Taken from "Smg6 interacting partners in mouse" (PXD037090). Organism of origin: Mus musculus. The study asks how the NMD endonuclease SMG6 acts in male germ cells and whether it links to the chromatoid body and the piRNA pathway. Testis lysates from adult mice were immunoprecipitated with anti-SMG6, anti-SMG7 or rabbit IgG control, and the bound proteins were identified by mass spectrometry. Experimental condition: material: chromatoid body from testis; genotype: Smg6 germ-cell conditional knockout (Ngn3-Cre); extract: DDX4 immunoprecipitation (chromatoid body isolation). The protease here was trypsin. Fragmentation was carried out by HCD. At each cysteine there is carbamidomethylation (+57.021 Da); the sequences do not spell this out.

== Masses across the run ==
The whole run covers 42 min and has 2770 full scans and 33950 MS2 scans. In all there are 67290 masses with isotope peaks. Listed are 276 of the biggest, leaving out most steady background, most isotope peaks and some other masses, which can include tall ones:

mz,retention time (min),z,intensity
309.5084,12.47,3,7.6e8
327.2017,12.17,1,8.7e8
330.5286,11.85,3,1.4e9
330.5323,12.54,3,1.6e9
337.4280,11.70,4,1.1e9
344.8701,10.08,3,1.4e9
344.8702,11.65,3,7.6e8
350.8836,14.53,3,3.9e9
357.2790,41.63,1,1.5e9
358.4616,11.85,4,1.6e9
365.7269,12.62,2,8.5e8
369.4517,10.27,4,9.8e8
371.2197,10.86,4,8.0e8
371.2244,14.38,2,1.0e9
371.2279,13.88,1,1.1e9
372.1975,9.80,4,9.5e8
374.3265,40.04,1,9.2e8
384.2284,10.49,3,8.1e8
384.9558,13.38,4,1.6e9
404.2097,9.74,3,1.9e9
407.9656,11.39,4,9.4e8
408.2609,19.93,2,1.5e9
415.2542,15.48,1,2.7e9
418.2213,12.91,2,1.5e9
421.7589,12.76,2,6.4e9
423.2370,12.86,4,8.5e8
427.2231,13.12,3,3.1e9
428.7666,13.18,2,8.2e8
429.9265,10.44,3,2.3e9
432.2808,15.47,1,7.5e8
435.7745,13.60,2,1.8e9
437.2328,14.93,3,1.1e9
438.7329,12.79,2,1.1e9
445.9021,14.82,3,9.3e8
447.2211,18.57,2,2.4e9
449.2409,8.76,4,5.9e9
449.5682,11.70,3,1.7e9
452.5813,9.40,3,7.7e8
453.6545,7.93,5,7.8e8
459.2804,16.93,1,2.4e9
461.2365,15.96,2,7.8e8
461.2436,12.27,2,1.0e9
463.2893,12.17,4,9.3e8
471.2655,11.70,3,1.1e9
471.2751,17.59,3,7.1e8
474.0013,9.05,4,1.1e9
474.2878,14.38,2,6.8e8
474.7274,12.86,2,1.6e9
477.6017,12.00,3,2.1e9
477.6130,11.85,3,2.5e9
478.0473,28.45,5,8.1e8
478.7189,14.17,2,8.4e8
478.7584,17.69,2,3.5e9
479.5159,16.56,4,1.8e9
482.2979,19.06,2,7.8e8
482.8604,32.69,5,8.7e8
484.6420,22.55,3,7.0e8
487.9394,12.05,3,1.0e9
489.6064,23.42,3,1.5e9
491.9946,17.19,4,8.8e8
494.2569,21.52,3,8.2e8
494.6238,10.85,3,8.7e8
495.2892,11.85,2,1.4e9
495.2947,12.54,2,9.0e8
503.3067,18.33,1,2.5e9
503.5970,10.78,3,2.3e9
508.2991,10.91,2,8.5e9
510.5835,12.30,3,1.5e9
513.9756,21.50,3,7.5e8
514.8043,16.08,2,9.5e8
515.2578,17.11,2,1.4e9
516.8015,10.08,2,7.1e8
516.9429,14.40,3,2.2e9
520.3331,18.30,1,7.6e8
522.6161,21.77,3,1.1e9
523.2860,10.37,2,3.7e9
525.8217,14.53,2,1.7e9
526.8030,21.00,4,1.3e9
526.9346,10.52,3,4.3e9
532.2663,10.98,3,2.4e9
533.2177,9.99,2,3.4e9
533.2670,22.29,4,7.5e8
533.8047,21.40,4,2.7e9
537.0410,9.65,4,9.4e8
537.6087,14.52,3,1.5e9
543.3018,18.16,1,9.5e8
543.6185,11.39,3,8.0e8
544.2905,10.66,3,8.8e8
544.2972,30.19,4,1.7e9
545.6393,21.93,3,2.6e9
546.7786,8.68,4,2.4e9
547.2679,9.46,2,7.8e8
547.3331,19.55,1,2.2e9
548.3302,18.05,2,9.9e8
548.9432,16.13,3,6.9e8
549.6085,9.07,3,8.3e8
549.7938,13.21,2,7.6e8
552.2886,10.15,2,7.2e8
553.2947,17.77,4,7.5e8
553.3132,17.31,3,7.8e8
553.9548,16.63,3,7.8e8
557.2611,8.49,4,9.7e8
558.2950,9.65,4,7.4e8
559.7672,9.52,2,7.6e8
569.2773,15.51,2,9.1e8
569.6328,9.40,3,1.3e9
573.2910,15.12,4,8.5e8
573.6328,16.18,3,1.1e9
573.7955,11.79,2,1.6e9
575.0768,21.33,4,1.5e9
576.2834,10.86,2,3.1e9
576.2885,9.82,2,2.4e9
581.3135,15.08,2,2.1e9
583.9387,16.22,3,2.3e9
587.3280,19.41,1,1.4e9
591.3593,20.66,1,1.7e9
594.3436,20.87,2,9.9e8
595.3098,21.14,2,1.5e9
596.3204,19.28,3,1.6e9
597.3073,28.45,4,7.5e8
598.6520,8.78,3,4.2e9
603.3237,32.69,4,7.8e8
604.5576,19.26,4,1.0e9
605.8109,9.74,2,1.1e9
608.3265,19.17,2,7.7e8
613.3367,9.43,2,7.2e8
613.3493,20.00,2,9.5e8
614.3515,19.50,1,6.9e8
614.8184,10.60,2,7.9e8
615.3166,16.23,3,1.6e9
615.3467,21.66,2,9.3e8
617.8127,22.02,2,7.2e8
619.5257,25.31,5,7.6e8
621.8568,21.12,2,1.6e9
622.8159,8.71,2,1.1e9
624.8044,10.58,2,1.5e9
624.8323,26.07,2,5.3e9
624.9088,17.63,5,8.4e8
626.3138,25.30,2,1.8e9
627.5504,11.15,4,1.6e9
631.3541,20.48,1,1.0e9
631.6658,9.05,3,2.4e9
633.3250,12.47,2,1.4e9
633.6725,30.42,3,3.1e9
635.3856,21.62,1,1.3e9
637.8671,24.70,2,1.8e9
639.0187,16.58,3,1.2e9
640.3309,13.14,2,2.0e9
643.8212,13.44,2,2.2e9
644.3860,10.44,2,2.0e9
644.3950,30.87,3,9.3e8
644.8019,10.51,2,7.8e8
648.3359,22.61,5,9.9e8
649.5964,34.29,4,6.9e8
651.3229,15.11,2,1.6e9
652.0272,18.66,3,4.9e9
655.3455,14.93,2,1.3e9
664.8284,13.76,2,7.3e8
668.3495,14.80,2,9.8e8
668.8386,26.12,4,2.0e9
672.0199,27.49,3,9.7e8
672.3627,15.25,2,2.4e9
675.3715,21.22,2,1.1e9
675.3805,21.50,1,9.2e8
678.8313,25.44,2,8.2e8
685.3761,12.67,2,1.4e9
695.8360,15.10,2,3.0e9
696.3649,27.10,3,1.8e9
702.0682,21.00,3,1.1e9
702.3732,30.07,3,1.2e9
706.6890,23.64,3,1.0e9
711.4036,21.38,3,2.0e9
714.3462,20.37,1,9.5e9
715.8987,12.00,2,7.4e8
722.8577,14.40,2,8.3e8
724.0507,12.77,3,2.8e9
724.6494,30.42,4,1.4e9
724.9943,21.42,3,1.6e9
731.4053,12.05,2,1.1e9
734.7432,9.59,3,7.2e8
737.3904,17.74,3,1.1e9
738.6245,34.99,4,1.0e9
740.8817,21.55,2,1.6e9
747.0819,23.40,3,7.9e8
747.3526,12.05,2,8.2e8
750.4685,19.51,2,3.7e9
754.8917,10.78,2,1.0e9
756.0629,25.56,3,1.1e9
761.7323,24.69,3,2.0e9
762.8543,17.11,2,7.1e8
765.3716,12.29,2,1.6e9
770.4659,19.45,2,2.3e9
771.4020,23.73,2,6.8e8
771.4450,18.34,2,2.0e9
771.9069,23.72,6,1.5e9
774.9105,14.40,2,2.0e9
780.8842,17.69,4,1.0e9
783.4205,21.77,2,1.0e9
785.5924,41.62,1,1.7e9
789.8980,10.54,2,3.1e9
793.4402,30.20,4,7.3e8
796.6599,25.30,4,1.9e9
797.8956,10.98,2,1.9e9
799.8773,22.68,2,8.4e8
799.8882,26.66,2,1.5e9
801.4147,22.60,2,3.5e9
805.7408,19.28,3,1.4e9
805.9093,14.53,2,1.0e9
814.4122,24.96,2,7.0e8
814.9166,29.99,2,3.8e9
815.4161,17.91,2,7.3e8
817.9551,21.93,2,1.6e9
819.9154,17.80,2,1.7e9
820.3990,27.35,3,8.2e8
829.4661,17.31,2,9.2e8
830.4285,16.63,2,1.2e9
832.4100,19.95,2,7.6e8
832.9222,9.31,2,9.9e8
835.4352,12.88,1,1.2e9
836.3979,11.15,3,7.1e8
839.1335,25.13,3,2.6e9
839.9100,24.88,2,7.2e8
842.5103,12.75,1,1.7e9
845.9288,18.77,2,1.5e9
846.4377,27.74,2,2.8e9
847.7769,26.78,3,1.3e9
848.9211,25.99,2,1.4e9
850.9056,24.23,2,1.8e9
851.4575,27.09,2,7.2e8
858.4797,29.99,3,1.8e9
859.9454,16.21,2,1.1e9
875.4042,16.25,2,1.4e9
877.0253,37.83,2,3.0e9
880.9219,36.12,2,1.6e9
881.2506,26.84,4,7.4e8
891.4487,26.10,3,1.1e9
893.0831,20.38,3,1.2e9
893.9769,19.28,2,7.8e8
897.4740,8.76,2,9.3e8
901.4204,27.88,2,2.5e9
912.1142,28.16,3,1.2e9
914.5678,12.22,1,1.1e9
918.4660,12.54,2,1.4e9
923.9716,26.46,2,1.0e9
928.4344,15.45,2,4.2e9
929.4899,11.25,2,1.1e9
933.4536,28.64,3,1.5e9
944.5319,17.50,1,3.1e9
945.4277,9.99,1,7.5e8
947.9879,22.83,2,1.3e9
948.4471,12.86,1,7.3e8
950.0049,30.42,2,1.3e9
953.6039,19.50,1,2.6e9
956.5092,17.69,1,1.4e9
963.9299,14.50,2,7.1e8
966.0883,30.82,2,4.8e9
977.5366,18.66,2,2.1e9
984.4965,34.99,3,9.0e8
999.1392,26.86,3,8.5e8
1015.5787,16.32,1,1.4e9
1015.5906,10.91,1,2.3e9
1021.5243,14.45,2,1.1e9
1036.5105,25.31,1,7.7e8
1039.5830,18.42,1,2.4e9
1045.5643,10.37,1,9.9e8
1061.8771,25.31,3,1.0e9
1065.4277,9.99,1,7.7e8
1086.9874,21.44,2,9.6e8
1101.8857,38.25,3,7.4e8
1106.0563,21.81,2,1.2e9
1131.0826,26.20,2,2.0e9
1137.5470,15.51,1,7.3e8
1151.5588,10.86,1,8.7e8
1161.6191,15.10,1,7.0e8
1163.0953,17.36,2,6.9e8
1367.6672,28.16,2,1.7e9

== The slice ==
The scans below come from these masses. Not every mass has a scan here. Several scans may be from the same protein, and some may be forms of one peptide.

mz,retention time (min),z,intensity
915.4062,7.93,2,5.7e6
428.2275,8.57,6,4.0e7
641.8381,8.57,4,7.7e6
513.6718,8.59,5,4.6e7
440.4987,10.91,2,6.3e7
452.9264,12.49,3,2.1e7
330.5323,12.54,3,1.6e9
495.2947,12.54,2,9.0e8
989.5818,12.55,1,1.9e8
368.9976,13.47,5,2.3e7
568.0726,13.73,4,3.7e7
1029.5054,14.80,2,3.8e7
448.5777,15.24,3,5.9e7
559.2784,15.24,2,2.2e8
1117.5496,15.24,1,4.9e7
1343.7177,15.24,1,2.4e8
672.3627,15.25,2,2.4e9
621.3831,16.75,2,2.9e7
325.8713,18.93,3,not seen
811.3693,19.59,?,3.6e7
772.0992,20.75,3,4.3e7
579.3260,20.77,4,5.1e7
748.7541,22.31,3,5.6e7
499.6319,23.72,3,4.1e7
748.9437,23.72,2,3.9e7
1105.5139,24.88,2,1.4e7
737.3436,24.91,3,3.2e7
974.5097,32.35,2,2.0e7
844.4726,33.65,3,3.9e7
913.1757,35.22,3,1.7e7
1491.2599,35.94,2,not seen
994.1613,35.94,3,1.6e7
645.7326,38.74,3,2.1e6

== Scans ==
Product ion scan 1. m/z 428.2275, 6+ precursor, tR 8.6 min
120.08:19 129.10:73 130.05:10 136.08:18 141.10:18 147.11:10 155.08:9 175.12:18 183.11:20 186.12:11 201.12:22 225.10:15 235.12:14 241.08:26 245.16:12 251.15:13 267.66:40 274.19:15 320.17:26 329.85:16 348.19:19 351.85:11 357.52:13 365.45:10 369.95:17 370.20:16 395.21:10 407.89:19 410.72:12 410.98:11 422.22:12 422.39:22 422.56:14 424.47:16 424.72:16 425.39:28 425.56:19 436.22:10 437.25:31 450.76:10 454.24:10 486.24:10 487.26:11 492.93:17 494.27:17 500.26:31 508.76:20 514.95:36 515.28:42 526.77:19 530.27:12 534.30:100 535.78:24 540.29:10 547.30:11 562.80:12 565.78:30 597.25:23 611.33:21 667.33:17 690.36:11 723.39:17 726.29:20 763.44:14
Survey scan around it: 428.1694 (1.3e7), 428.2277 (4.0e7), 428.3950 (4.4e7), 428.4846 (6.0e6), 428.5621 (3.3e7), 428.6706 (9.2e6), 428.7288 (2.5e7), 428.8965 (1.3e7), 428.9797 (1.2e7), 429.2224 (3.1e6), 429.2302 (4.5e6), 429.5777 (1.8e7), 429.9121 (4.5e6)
Matched peaks:
175.12 → y1
274.19 → y2
437.25 → y3
534.30 → y4
267.66 → y4^2+
763.44 → y6
450.76 → y7^2+
494.27 → y8^2+
329.85 → y8^3+
562.80 → y9^2+
611.33 → y10^2+
407.89 → y10^3+
690.36 → y12^2+
492.93 → y13^3+
530.27 → b4-H2O
667.33 → b5-H2O
500.26 → b8-H2O^2+
535.78 → b9-H2O^2+
201.12 → a2
425.39 → precursor-NH3^6+
155.08 → int PG
186.12 → int GK
225.10 → int HS
235.12 → int PH
320.17 → int YR
454.24 → int SHTK
120.08 → imm(F)
136.08 → imm(Y)
425.56 → precursor-NH3^6+ isotope
Proposed peptide: EVYRHFGKAPGTPHSHTKPYVR
Estimated confidence: secure, 99%
Protein: Large ribosomal subunit protein eL18 (Rpl18, P35980)

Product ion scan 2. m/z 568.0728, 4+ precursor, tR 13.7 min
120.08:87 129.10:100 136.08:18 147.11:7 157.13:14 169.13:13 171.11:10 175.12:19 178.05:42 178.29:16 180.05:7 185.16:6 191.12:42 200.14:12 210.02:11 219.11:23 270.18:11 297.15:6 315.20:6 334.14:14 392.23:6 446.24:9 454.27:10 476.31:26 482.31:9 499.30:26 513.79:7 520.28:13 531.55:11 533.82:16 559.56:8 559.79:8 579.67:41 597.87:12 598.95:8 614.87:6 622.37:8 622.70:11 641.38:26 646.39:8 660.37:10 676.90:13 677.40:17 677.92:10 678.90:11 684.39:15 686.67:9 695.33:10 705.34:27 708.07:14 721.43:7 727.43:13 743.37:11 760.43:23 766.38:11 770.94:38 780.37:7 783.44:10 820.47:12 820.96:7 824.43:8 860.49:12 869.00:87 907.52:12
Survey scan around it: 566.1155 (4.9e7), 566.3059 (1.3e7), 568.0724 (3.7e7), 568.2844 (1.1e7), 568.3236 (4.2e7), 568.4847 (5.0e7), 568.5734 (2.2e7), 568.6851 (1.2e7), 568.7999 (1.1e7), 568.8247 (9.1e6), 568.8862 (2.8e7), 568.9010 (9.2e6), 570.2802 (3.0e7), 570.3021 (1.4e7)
Matched peaks:
175.12 → y1
482.31 → y4
476.31 → y8^2+
533.82 → y9^2+
597.87 → y10^2+
641.38 → y11^2+
676.90 → y12^2+
727.43 → y13^2+
770.94 → y14^2+
820.47 → y15^2+
869.00 → y16^2+
579.67 → y16^3+
622.37 → y17^3+
684.39 → y19^3+
708.07 → y20^3+
219.11 → b2
334.14 → b3
860.49 → y16-NH3^2+
191.12 → a2
200.14 → int AK
120.08 → imm(F)
622.70 → y17^3+ isotope
677.40 → y12^2+ isotope
Proposed peptide: FADAKPVSTASKDTLVRPPIR
Estimated confidence: secure, 99%
Protein: Cytoskeleton-associated protein 2 (Ckap2, Q3V1H1)

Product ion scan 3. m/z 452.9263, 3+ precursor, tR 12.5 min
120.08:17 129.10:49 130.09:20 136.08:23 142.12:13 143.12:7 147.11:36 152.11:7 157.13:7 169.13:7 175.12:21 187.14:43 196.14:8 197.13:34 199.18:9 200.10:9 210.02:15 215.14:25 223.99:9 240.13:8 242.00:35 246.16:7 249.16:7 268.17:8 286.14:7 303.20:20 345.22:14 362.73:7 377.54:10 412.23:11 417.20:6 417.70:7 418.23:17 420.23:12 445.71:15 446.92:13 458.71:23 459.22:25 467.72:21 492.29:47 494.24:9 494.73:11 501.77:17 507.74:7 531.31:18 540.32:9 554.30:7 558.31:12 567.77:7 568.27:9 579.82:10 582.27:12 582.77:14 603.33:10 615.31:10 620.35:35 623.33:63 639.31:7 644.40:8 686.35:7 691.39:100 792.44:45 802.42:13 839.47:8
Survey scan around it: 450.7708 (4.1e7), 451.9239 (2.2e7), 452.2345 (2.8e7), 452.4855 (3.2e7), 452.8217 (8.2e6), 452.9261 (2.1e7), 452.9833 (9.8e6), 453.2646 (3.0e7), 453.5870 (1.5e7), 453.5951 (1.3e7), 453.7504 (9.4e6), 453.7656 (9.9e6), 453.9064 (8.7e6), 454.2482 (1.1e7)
Matched peaks:
147.11 → y1
412.23 → y3
540.32 → y4
362.73 → y6^2+
839.47 → y7
420.23 → y7^2+
501.77 → y8^2+
558.31 → y9^2+
129.10 → y1-H2O
130.09 → y1-NH3
615.31 → b5-H2O
686.35 → b6-H2O
446.92 → precursor-H2O^3+
136.08 → imm(Y)
Proposed peptide: QLLYDAIKHQK
Estimated confidence: secure, 99%
Protein: UDP-glucose:glycoprotein glucosyltransferase 1 (Uggt1, Q6P5E4)

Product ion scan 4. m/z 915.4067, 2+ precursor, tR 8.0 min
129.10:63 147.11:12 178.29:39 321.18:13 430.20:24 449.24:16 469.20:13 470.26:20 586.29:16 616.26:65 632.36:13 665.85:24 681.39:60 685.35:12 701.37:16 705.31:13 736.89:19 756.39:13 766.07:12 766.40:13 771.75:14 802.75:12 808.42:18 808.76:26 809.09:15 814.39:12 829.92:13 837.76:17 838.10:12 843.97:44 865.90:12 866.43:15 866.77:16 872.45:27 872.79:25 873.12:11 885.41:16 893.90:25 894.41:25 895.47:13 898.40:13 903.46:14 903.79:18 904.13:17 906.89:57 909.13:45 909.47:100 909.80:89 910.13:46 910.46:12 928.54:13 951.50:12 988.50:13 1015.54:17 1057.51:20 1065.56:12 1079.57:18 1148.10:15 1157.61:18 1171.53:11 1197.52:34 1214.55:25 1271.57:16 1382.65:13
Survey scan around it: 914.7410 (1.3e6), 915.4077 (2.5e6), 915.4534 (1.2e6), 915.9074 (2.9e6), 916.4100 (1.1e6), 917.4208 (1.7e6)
Matched peaks: none made
Proposed peptide: none found

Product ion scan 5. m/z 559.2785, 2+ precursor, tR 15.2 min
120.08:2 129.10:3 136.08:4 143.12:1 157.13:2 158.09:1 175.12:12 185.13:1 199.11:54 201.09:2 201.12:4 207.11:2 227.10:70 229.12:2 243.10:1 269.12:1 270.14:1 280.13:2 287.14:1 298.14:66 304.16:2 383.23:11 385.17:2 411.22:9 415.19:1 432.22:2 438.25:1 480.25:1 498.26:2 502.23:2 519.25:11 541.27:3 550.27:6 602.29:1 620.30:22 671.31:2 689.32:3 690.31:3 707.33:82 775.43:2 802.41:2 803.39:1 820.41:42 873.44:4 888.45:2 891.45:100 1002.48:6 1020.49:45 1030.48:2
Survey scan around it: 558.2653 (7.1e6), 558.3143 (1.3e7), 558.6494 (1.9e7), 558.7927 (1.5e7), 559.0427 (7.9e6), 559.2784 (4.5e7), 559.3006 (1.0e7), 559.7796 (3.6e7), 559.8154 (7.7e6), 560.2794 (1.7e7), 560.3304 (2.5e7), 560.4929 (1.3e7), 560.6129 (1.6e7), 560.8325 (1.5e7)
Matched peaks:
175.12 → y1
304.16 → y2
432.22 → y3
519.25 → y4
620.30 → y5
707.33 → y6
820.41 → y7
891.45 → y8
1020.49 → y9
227.10 → b2
298.14 → b3
411.22 → b4
498.26 → b5
158.09 → y1-NH3
287.14 → y2-NH3
415.19 → y3-NH3
502.23 → y4-NH3
602.29 → y5-H2O
689.32 → y6-H2O
690.31 → y6-NH3
802.41 → y7-H2O
803.39 → y7-NH3
873.44 → y8-H2O
1002.48 → y9-H2O
280.13 → b3-H2O
480.25 → b5-H2O
199.11 → a2
270.14 → a3
383.23 → a4
550.27 → precursor-H2O^2+
157.13 → int AL-CO
185.13 → int AL
201.09 → int EA
201.12 → int LS
Proposed peptide: PEALSTSQER
Estimated confidence: secure, 99%
Protein: Histone H1t (H1-6, Q07133)

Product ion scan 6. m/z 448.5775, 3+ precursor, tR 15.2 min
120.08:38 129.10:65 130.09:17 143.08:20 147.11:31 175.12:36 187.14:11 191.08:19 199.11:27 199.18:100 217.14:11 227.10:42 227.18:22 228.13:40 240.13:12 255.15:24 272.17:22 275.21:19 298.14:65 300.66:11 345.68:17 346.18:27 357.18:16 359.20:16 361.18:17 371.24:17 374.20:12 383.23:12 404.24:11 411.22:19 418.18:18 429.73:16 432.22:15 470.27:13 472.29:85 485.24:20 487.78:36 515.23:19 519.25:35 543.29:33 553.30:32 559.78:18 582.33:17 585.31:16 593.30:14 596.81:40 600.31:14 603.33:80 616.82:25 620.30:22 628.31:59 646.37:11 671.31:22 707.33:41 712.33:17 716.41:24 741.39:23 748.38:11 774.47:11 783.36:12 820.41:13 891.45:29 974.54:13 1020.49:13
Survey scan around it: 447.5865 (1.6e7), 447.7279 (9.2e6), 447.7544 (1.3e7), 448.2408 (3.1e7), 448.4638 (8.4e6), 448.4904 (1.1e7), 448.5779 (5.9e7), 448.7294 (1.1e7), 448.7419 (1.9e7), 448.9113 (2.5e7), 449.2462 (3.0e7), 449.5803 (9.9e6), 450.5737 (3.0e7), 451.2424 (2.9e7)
Compared with scan 5, this peptide measures about 226.17 Da heavier. The two peak together, so the shorter may have broken off the longer in the ion source. Shared peaks include that scan's y1, y3, y4, y5, y6, y7, y8 and y9.
Matched peaks:
175.12 → y1
432.22 → y3
519.25 → y4
620.30 → y5
707.33 → y6
820.41 → y7
891.45 → y8
1020.49 → y9
227.18 → b2
199.18 → a2
Proposed peptide: LIPEALSTSQER
Estimated confidence: secure, 99%
Protein: Histone H1t (H1-6, Q07133)
Probably mixed in: KCEPIIMTVPR [z=3] - y2 272.17, y3 371.24, b3 418.18, y4 472.29, b4 515.23, y5 603.33, b5 628.31, y6 716.41, b6 741.39

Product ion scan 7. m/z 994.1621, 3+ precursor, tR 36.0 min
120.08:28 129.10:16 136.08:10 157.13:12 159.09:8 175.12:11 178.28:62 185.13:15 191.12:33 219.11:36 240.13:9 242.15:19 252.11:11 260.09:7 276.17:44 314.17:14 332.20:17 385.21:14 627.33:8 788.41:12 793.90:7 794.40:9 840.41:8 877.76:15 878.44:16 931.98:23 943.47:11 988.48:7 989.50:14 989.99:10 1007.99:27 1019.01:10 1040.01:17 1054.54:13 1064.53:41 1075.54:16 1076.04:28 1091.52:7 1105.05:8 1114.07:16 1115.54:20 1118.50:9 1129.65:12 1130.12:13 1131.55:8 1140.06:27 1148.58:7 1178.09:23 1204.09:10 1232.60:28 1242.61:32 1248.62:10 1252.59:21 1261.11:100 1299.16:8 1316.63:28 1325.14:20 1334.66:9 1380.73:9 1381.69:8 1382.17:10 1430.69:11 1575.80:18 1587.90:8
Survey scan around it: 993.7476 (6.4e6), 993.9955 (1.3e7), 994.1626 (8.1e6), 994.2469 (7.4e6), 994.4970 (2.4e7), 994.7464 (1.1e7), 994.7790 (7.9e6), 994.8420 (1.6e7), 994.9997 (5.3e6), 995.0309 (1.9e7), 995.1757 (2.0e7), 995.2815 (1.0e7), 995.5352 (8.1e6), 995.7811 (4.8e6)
Matched peaks:
175.12 → y1
276.17 → y2
931.98 → y16^2+
989.50 → y17^2+
1040.01 → y18^2+
1075.54 → y19^2+
1140.06 → y20^2+
1204.09 → y21^2+
1232.60 → y22^2+
1261.11 → y23^2+
1325.14 → y24^2+
1381.69 → y25^2+
219.11 → b2
332.20 → b3
1118.50 → b11
1131.55 → y20-NH3^2+
1252.59 → y23-NH3^2+
1316.63 → y24-NH3^2+
191.12 → a2
988.48 → precursor-NH3^3+
157.13 → int IA-CO
185.13 → int IA
242.15 → int LQ
120.08 → imm(F)
1076.04 → y19^2+ isotope
Proposed peptide: AFLQGGQEATDIALLLRDLETSCSDTR
Estimated confidence: probable, 90%
Protein: Dynactin subunit 1 (Dctn1, O08788)

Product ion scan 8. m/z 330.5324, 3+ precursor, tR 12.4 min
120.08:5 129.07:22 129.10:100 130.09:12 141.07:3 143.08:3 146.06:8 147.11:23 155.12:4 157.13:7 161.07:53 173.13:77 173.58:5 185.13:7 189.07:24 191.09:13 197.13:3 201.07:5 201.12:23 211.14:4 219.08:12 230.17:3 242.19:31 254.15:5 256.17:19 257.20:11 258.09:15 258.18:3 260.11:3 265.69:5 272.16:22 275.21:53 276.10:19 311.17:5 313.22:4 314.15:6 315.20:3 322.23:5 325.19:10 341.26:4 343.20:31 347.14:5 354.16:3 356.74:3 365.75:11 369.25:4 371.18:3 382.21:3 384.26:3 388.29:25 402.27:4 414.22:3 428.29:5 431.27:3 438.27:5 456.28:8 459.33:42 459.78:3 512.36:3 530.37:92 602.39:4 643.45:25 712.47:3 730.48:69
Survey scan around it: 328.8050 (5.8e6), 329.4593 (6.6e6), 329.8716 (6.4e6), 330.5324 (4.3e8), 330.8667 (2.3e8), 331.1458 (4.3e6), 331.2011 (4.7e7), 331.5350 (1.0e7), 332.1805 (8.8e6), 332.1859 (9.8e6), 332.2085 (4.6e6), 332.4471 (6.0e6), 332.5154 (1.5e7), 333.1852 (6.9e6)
Matched peaks:
147.11 → y1
275.21 → y2
388.29 → y3
459.33 → y4
230.17 → y4^2+
530.37 → y5
265.69 → y5^2+
643.45 → y6
322.23 → y6^2+
730.48 → y7
365.75 → y7^2+
431.27 → y8^2+
459.78 → y9^2+
129.07 → b2
260.11 → b3
347.14 → b4
129.10 → y1-H2O
130.09 → y1-NH3
257.20 → y2-H2O
258.18 → y2-NH3
712.47 → y7-H2O
356.74 → y7-H2O^2+
143.08 → int AA
157.13 → int LA-CO
161.07 → int GM-CO
173.13 → int SL-CO
185.13 → int LA
189.07 → int GM
191.09 → int MS-CO
201.07 → int MS-H2O
201.12 → int SL
219.08 → int MS
242.19 → int LK
254.15 → int SLA-H2O
256.17 → int LAA
258.09 → int GMS-H2O
272.16 → int SLA
276.10 → int GMS
313.22 → int ALK
343.20 → int SLAA
369.25 → int LAAL
384.26 → int AALK
Proposed peptide: AGMSLAALKK
Estimated confidence: secure, 99%
Protein: Histone H1t (H1-6, Q07133)

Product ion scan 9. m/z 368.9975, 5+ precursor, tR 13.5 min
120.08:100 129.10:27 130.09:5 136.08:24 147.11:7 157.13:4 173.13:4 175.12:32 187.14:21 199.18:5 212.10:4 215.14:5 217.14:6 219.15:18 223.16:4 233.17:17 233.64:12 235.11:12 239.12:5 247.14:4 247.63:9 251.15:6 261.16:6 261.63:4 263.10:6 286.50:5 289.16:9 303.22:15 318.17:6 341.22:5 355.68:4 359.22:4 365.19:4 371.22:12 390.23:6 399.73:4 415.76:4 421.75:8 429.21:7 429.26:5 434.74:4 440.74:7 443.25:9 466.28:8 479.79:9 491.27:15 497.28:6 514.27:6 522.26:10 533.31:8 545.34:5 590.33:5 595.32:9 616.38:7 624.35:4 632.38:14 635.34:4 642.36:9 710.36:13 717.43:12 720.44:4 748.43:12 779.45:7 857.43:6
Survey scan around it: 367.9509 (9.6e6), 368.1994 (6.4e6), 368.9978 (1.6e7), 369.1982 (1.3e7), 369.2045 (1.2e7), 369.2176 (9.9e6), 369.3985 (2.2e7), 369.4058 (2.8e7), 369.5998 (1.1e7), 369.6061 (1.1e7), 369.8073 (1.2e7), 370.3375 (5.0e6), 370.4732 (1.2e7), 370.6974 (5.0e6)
Matched peaks:
175.12 → y1
303.22 → y2
466.28 → y3
233.64 → y3^2+
595.32 → y4
710.36 → y5
355.68 → y5^2+
857.43 → y6
429.21 → y6^2+
365.19 → y8^3+
522.26 → b4
261.63 → b4^2+
635.34 → b5
318.17 → b5^2+
748.43 → b6
443.25 → b7^2+
289.16 → y4-H2O^2+
434.74 → b7-NH3^2+
720.44 → a6
219.15 → int VF-CO
223.16 → int HL-CO
235.11 → int FD-CO
247.14 → int VF
251.15 → int HL
263.10 → int FD
120.08 → imm(F)
136.08 → imm(Y)
Proposed peptide: NRNHLLHVFDEYKR
Estimated confidence: secure, 99%
Protein: Annexin A4 (Anxa4, P97429)

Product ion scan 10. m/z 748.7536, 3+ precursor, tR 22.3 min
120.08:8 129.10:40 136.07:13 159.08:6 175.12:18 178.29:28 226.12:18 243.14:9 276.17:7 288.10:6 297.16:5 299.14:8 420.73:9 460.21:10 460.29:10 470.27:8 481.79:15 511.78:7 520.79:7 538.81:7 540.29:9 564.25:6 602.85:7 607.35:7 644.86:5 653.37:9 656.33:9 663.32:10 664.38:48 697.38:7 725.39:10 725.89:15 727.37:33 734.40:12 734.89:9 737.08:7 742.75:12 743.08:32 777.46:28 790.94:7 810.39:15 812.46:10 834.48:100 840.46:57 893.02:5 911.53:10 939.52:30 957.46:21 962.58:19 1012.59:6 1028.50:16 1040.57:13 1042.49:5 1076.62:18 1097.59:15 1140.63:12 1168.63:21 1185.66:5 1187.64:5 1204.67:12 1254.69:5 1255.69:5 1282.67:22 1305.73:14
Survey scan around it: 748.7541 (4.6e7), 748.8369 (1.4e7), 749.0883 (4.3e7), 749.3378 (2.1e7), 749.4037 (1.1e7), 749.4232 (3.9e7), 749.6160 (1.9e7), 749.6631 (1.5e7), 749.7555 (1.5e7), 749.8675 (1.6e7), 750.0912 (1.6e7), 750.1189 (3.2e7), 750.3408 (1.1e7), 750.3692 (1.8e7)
Matched peaks:
175.12 → y1
276.17 → y2
460.29 → y4
607.35 → y5
664.38 → y6
777.46 → y7
834.48 → y8
962.58 → y9
481.79 → y9^2+
1076.62 → y10
538.81 → y10^2+
1204.67 → y12
602.85 → y12^2+
1305.73 → y13
653.37 → y13^2+
893.02 → y18^2+
460.21 → b4
656.33 → b6
727.37 → b7
840.46 → b8
420.73 → b8^2+
939.52 → b9
470.27 → b9^2+
1040.57 → b10
520.79 → b10^2+
1097.59 → b11
1168.63 → b12
1282.67 → b13
734.40 → b15^2+
790.94 → b16^2+
1187.64 → y12-NH3
644.86 → y13-NH3^2+
511.78 → b10-H2O^2+
540.29 → b11-H2O^2+
697.38 → b14-NH3^2+
725.39 → b15-H2O^2+
725.89 → b15-NH3^2+
812.46 → a8
911.53 → a9
1140.63 → a12
742.75 → precursor-H2O^3+
743.08 → precursor-NH3^3+
159.08 → int TG
243.14 → int NK
120.08 → imm(F)
Proposed peptide: (+42.01)-SSSRPVALVTGANKGIGFAITR
Estimated confidence: secure, 99%
Protein: Carbonyl reductase [NADPH] 1 (Cbr1, P48758)

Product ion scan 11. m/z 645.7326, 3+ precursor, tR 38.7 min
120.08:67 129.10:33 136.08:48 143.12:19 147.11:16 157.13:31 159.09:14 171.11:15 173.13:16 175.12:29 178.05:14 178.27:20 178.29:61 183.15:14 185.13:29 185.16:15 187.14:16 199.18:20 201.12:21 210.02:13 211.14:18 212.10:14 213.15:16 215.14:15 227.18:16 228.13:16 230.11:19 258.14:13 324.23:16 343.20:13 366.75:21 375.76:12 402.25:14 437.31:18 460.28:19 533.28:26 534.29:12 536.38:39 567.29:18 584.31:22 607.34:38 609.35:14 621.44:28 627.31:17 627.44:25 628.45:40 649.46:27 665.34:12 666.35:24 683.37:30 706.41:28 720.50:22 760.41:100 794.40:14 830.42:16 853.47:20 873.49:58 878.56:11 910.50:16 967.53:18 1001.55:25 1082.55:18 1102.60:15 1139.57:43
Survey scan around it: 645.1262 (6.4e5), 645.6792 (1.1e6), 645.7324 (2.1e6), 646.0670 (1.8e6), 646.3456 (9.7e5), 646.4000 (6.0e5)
Matched peaks:
175.12 → y1
402.25 → y3
533.28 → y4
760.41 → y6
873.49 → y7
1001.55 → y8
1102.60 → y9
185.13 → b2
621.44 → b6
720.50 → b7
157.13 → a2
324.23 → int PLL
343.20 → int LTQ
437.31 → int PLLL
536.38 → int PLLLV
649.46 → int PLLLVL
Proposed peptide: LAPLLLVLTQLINMNLR
Estimated confidence: secure, 99%
Protein: UDP-glucose:glycoprotein glucosyltransferase 1 (Uggt1, Q6P5E4)

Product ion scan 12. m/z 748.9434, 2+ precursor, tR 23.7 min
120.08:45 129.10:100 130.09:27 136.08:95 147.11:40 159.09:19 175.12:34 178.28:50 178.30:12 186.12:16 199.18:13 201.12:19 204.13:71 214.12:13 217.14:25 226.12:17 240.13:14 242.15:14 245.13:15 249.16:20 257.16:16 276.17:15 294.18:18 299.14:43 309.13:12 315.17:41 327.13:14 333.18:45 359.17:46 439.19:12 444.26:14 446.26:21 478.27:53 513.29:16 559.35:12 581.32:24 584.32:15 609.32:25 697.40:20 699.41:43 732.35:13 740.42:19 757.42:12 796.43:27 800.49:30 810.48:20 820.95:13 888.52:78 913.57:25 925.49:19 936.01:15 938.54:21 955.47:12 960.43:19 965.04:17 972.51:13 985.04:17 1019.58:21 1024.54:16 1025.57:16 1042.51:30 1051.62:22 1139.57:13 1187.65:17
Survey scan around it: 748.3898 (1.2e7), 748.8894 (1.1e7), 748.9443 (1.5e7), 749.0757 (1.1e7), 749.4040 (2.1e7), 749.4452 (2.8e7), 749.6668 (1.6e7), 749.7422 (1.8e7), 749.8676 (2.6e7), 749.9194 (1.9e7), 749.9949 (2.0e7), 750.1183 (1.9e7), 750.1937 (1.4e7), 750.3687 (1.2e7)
Matched peaks:
147.11 → y1
204.13 → y2
333.18 → y3
446.26 → y4
559.35 → y5
800.49 → y7
913.57 → y8
699.41 → y14^2+
214.12 → b3
584.32 → b7
697.40 → b8
810.48 → b9
938.54 → b10
1051.62 → b11
130.09 → y1-NH3
315.17 → y3-H2O
439.19 → b6-NH3
129.10 → a2
186.12 → a3
740.42 → precursor-NH3^2+
Proposed peptide: VGGAGNKIIQLIEGK
Estimated confidence: secure, 99%
Protein: 3'(2'),5'-bisphosphate nucleotidase 1 (Bpnt1, Q9Z0S1)

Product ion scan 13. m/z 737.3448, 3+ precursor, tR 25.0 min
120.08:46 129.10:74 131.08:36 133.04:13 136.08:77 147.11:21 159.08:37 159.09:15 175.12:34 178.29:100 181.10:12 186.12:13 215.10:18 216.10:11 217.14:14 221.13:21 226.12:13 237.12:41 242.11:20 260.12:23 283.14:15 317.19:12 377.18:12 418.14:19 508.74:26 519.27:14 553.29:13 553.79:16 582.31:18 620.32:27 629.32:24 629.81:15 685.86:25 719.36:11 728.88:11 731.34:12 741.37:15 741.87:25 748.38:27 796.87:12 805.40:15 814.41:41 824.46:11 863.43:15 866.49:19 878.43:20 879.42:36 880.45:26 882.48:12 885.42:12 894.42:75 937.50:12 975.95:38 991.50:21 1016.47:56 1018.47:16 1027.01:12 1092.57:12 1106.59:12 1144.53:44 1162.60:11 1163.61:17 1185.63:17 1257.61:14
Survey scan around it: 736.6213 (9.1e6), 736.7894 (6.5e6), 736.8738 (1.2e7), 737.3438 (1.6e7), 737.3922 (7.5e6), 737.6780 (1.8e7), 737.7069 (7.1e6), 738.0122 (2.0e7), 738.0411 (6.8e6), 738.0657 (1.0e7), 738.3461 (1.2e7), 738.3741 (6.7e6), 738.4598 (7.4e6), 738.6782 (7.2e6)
Matched peaks:
175.12 → y1
317.19 → y3
519.27 → y5
620.32 → y6
748.38 → y7
879.42 → y8
1016.47 → y9
508.74 → y9^2+
1144.53 → y10
1257.61 → y11
629.32 → y11^2+
685.86 → y12^2+
814.41 → y14^2+
894.42 → y15^2+
975.95 → y16^2+
159.08 → b2
260.12 → b3
1018.47 → b18^2+
741.37 → y13-NH3^2+
805.40 → y14-H2O^2+
885.42 → y15-H2O^2+
242.11 → b3-H2O
131.08 → a2
731.34 → precursor-H2O^3+
418.14 → int CEQ
133.04 → imm(C(cam))
136.08 → imm(Y)
741.87 → y13-NH3^2+ isotope
Proposed peptide: SATYCEQLLQHMQTMAAAR
Estimated confidence: secure, 99%
Protein: Dynein axonemal assembly factor 5 (Dnaaf5, B9EJR8)

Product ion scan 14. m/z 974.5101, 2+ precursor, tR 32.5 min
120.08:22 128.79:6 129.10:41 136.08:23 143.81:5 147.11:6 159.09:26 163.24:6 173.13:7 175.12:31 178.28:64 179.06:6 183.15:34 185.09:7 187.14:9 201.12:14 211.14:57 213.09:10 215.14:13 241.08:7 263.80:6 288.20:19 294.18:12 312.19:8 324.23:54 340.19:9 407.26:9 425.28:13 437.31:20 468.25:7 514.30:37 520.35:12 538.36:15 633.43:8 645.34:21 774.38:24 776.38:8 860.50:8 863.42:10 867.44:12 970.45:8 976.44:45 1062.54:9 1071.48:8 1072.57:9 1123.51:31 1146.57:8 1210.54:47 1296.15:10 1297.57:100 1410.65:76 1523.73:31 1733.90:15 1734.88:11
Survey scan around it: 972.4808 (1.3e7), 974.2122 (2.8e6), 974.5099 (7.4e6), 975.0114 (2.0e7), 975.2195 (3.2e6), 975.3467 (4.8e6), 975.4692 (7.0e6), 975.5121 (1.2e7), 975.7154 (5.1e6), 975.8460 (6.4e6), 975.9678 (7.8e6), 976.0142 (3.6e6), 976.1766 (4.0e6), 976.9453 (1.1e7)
Matched peaks:
175.12 → y1
288.20 → y2
514.30 → y4
645.34 → y5
774.38 → y6
976.44 → y8
1123.51 → y9
1210.54 → y10
1297.57 → y11
1410.65 → y12
1523.73 → y13
867.44 → y15^2+
215.14 → b2
312.19 → b3
425.28 → b4
538.36 → b5
294.18 → b3-H2O
407.26 → b4-H2O
520.35 → b5-H2O
633.43 → b6-H2O
187.14 → a2
173.13 → int LS-CO
183.15 → int PL-CO
201.12 → int LS
211.14 → int PL
324.23 → int PLL
340.19 → int PEI
437.31 → int PLLL
120.08 → imm(F)
Proposed peptide: LTPLLLSSFSDEMPEIR
Estimated confidence: secure, 99%
Protein: Dynein axonemal assembly factor 5 (Dnaaf5, B9EJR8)

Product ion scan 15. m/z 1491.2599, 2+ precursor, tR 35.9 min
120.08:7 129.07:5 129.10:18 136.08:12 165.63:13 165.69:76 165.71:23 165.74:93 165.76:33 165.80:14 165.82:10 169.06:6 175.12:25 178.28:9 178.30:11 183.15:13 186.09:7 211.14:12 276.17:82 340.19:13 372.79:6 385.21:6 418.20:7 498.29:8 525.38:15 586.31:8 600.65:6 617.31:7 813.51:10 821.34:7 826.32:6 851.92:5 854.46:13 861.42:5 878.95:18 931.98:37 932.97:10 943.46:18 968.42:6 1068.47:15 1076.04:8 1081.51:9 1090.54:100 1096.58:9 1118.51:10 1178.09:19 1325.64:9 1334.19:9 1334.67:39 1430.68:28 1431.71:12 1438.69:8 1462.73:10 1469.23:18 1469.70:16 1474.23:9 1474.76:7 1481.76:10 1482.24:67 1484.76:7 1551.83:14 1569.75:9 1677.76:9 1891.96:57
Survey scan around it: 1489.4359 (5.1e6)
Matched peaks:
175.12 → y1
586.31 → y5
861.42 → y7
1090.54 → y10
1430.68 → y14
878.95 → y17^2+
943.46 → y18^2+
1178.09 → y22^2+
1334.67 → y25^2+
385.21 → b4
498.29 → b5
854.46 → b8
1096.58 → b10
1551.83 → b14
1891.96 → b18
1569.75 → y15-NH3
1482.24 → precursor-H2O^2+
418.20 → int AAFQ
120.08 → imm(F)
Proposed peptide: ALEALEQVLEEAVRPGADSAAFQGPWAR
Estimated confidence: probable, 90%
Protein: Dynein axonemal assembly factor 5 (Dnaaf5, B9EJR8)

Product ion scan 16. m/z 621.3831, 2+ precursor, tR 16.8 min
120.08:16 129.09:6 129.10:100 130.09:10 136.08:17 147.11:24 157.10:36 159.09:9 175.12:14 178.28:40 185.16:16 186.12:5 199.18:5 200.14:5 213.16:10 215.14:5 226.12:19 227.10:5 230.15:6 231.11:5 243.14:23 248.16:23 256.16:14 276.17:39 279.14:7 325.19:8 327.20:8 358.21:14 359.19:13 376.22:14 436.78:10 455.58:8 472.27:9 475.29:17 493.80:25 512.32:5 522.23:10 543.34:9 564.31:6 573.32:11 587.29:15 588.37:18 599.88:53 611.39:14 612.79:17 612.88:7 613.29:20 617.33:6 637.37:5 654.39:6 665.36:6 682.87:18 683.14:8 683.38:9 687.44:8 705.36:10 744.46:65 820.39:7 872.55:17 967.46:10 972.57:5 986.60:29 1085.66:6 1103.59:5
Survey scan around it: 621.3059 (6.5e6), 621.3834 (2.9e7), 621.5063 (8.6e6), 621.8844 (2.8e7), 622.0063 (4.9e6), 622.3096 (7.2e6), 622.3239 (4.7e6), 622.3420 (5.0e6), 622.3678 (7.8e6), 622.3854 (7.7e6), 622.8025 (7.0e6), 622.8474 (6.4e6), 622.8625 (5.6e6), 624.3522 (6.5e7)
Matched peaks:
147.11 → y1
248.16 → y2
376.22 → y3
475.29 → y4
588.37 → y5
687.44 → y6
744.46 → y7
872.55 → y8
436.78 → y8^2+
986.60 → y9
493.80 → y9^2+
1085.66 → y10
543.34 → y10^2+
157.10 → b1
256.16 → b2
654.39 → b6
130.09 → y1-NH3
230.15 → y2-H2O
358.21 → y3-H2O
359.19 → y3-NH3
637.37 → b6-NH3
129.10 → a1
185.16 → int VL-CO
186.12 → int KG
213.16 → int VL
243.14 → int NK
Proposed peptide: (+43.01)-LVNKGVLVQTK
Estimated confidence: probable, 90%
Protein: Histone H1t (H1-6, Q07133)

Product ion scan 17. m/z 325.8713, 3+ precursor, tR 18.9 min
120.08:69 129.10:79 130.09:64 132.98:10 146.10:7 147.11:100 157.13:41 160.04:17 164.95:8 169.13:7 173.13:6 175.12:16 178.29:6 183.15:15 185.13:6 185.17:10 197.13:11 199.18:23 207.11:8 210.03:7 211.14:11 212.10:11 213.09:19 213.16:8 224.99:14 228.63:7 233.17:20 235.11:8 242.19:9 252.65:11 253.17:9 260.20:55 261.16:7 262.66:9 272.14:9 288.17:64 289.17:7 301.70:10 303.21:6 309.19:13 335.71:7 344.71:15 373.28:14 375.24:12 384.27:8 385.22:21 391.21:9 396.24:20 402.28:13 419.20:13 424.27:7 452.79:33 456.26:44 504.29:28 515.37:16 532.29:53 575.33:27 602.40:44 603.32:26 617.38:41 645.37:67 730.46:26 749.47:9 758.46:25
Matched peaks:
147.11 → y1
260.20 → y2
373.28 → y3
396.24 → y6^2+
452.79 → y7^2+
185.13 → b2
456.26 → b4
228.63 → b4^2+
603.32 → b5
129.10 → y1-H2O
130.09 → y1-NH3
242.19 → y2-H2O
157.13 → a2
575.33 → a5
385.22 → int LRD
419.20 → int RDF
532.29 → int LRDF
120.08 → imm(F)
Proposed peptide: ALRDFLLK
Estimated confidence: secure, 99%
Protein: Carbonyl reductase [NADPH] 1 (Cbr1, P48758)

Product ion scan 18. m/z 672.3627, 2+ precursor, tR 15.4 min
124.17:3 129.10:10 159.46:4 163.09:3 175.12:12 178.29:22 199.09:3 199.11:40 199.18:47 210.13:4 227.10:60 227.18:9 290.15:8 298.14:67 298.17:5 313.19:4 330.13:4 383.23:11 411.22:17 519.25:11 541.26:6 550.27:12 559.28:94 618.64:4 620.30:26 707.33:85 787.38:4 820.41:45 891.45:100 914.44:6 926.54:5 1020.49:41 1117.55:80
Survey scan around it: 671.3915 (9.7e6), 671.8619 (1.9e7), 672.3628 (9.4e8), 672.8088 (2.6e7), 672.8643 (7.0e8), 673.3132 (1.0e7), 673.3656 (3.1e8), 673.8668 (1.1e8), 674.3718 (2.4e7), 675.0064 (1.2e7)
The same neutral mass as scan 6, at another charge and at about the same time. The peaks in common include that scan's b2, y1, y4, y5, y6, y7, y8 and y9.
Matched peaks:
175.12 → y1
519.25 → y4
620.30 → y5
707.33 → y6
820.41 → y7
891.45 → y8
1020.49 → y9
1117.55 → y10
559.28 → y10^2+
227.18 → b2
550.27 → y10-H2O^2+
199.18 → a2
199.11 → int PE-CO
227.10 → int PE
298.14 → int PEA
411.22 → int IPEA
Proposed peptide: LIPEALSTSQER
Estimated confidence: secure, 99%
Protein: Histone H1t (H1-6, Q07133)

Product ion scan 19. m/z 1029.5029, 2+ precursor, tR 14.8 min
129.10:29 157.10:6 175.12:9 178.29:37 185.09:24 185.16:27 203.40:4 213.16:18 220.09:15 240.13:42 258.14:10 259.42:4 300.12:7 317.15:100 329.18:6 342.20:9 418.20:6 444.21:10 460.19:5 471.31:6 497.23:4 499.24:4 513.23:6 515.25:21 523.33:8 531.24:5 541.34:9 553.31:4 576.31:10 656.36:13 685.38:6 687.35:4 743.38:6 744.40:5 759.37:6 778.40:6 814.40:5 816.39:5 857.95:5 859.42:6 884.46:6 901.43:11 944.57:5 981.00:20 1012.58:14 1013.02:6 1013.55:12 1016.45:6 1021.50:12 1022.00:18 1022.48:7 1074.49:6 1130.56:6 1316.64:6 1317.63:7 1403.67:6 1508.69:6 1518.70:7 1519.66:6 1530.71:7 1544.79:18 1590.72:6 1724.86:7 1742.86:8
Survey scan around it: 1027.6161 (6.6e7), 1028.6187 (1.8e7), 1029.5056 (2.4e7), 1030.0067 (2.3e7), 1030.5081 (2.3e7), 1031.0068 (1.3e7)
Matched peaks:
220.09 → y2
317.15 → y3
418.20 → y4
515.25 → y5
901.43 → y8
213.16 → b2
342.20 → b3
541.34 → b5
656.36 → b6
743.38 → b7
300.12 → y3-NH3
497.23 → y5-H2O
523.33 → b5-H2O
1724.86 → b15-NH3
185.16 → a2
329.18 → int EKA
444.21 → int EKAD
Proposed peptide: IVEKADSWVEKEEPTPSN
Estimated confidence: secure, 99%
Protein: Cell cycle and apoptosis regulator protein 2 (Ccar2, Q8VDP4)

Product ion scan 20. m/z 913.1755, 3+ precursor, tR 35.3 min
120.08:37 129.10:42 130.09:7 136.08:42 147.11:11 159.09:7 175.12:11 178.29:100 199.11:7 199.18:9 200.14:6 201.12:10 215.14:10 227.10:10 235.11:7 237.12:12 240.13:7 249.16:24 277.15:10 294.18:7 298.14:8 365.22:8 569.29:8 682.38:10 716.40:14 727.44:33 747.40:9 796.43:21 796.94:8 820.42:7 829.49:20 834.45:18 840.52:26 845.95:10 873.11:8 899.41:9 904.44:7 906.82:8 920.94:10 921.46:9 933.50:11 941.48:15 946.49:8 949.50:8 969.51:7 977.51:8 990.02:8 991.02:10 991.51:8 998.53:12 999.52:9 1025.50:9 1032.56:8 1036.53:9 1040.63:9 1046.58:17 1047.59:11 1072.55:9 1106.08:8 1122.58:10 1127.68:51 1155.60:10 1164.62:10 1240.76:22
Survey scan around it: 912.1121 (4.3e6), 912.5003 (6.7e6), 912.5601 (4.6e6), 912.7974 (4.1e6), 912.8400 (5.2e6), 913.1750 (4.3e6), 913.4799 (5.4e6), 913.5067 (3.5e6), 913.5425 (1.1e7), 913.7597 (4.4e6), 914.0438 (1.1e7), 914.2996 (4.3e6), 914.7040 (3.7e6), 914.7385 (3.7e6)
Matched peaks:
147.11 → y1
294.18 → y2
365.22 → y3
834.45 → y8
933.50 → y9
716.40 → b6
829.49 → b7
682.38 → b12^2+
796.43 → b14^2+
845.95 → b15^2+
129.10 → y1-H2O
130.09 → y1-NH3
277.15 → y2-NH3
906.82 → precursor-H2O^3+
120.08 → imm(F)
136.08 → imm(Y)
Proposed peptide: ALRDFLLKEYGGLDVLVNNAGIAFK selected as M+1
Estimated confidence: probable, 90%
Protein: Carbonyl reductase [NADPH] 1 (Cbr1, P48758)

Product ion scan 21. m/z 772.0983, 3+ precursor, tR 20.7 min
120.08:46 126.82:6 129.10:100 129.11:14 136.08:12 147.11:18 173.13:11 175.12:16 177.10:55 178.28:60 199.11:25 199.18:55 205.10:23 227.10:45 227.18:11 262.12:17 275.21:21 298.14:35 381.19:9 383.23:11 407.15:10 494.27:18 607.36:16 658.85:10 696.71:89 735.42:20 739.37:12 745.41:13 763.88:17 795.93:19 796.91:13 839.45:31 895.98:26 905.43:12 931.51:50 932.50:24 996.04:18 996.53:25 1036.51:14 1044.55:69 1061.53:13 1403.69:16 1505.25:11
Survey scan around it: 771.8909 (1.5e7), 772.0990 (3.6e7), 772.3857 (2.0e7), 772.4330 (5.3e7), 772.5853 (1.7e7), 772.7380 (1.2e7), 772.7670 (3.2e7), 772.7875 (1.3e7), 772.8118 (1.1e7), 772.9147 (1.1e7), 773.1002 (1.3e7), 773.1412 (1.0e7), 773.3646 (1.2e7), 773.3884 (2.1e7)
Matched peaks:
147.11 → y1
275.21 → y2
745.41 → y14^2+
795.93 → y15^2+
839.45 → y16^2+
895.98 → y17^2+
931.51 → y18^2+
996.04 → y19^2+
1044.55 → y20^2+
696.71 → y20^3+
227.18 → b2
129.10 → y1-H2O
199.18 → a2
298.14 → int PEA
129.11 → imm(R)
996.53 → y19^2+ isotope
Proposed peptide: LIPEALSTSQERAGMSLAALKK
Estimated confidence: probable, 90%
Protein: Histone H1t (H1-6, Q07133)

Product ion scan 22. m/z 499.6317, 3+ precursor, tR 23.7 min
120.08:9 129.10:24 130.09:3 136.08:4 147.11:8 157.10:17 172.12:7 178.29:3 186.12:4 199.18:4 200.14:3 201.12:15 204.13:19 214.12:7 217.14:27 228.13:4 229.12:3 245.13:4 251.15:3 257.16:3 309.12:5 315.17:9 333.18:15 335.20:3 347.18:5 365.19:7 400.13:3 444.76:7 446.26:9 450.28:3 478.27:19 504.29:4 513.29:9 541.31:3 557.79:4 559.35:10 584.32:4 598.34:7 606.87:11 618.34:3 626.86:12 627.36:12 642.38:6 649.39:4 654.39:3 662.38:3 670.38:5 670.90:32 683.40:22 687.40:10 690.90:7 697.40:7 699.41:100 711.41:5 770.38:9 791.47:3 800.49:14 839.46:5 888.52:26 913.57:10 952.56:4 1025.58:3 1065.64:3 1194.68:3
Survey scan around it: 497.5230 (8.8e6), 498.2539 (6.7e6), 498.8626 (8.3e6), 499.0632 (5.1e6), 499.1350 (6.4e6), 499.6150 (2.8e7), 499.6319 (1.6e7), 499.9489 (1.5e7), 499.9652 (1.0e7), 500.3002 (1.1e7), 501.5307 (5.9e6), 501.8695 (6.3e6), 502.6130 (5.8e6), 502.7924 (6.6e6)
The same neutral mass as scan 12, in a different charge state and at about the same time. The peaks in common include that scan's y1, y2, y3, y4, y5, y7, y8 and y14^2+.
Matched peaks:
147.11 → y1
204.13 → y2
333.18 → y3
446.26 → y4
559.35 → y5
687.40 → y6
800.49 → y7
913.57 → y8
606.87 → y11^2+
642.38 → y12^2+
670.90 → y13^2+
699.41 → y14^2+
157.10 → b2
214.12 → b3
584.32 → b7
697.40 → b8
130.09 → y1-NH3
315.17 → y3-H2O
670.38 → y6-NH3
662.38 → y13-NH3^2+
690.90 → y14-NH3^2+
129.10 → a2
186.12 → a3
Proposed peptide: VGGAGNKIIQLIEGK
Estimated confidence: secure, 99%
Protein: 3'(2'),5'-bisphosphate nucleotidase 1 (Bpnt1, Q9Z0S1)
Probably mixed in: MLNIHPSLLPSFK [z=3] - b2 245.13, y4 478.27, y7 791.47, y8 888.52, y9 1025.58

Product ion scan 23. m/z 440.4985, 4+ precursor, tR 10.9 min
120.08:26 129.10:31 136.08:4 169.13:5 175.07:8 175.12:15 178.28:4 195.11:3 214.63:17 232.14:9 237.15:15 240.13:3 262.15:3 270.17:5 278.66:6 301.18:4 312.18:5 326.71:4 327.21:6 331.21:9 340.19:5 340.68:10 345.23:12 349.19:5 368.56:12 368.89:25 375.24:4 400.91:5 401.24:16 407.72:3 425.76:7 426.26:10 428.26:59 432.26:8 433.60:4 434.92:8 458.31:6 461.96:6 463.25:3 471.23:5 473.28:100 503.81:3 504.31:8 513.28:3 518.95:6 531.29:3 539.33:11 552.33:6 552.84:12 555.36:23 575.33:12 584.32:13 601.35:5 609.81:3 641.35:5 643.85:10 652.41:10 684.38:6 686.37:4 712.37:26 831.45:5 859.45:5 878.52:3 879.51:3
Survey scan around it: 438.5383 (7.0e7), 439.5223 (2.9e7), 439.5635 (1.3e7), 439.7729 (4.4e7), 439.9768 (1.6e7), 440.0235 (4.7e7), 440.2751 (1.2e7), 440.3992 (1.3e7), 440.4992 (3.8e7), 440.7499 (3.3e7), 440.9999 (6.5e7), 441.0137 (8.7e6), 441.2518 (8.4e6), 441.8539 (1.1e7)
Matched peaks: none made
Proposed peptide: no peptide assigned

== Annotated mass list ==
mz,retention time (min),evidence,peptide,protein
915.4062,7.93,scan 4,no label,-
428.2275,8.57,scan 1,EVYRHFGKAPGTPHSHTKPYVR,Rpl18
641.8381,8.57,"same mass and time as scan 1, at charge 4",EVYRHFGKAPGTPHSHTKPYVR,Rpl18
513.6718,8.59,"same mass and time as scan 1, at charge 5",EVYRHFGKAPGTPHSHTKPYVR,Rpl18
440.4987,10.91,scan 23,no label,-
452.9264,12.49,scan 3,QLLYDAIKHQK,Uggt1
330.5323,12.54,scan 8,AGMSLAALKK,H1-6
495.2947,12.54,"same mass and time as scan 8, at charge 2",AGMSLAALKK,H1-6
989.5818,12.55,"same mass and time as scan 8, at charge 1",AGMSLAALKK,H1-6
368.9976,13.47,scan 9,NRNHLLHVFDEYKR,Anxa4
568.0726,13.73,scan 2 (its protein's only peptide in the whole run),FADAKPVSTASKDTLVRPPIR,Ckap2 (rests on one peptide)
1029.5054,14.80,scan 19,IVEKADSWVEKEEPTPSN,Ccar2
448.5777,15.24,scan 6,LIPEALSTSQER,H1-6
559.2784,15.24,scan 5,PEALSTSQER,H1-6
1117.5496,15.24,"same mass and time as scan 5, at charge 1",PEALSTSQER,H1-6
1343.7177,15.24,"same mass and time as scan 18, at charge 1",LIPEALSTSQER,H1-6
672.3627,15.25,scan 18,LIPEALSTSQER,H1-6
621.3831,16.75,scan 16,(+43.01)-LVNKGVLVQTK,H1-6
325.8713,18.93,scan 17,ALRDFLLK,Cbr1
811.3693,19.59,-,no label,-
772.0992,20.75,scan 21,LIPEALSTSQERAGMSLAALKK,H1-6
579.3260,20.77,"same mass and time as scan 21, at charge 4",LIPEALSTSQERAGMSLAALKK,H1-6
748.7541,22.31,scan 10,(+42.01)-SSSRPVALVTGANKGIGFAITR,Cbr1
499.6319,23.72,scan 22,VGGAGNKIIQLIEGK,Bpnt1
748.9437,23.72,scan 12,VGGAGNKIIQLIEGK,Bpnt1
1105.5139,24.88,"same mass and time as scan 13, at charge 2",SATYCEQLLQHMQTMAAAR,Dnaaf5
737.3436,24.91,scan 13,SATYCEQLLQHMQTMAAAR,Dnaaf5
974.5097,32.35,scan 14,LTPLLLSSFSDEMPEIR,Dnaaf5
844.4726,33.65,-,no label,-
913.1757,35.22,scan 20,ALRDFLLKEYGGLDVLVNNAGIAFK selected as M+1,Cbr1
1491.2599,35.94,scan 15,ALEALEQVLEEAVRPGADSAAFQGPWAR,Dnaaf5
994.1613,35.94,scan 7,AFLQGGQEATDIALLLRDLETSCSDTR,Dctn1
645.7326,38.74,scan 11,LAPLLLVLTQLINMNLR,Uggt1

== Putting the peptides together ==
- Scans 3 and 11: 2 peptides of UDP-glucose:glycoprotein glucosyltransferase 1 (Uggt1, Q6P5E4). These scans cover residues 776-786 and 1003-1019 of its 1551 residues.
- Scans 5, 6, 8, 16, 18 and 21: 5 peptides of Histone H1t (H1-6, Q07133). These scans cover residues 45-66 and 89-99 of its 208 residues.
- Scans 10, 17 and 20: 3 peptides of Carbonyl reductase [NADPH] 1 (Cbr1, P48758). These scans cover residues 2-23 and 72-96 of its 277 residues.
- Scans 13, 14 and 15: 3 peptides of Dynein axonemal assembly factor 5 (Dnaaf5, B9EJR8). These scans cover residues 46-73, 284-300 and 835-853 of its 853 residues.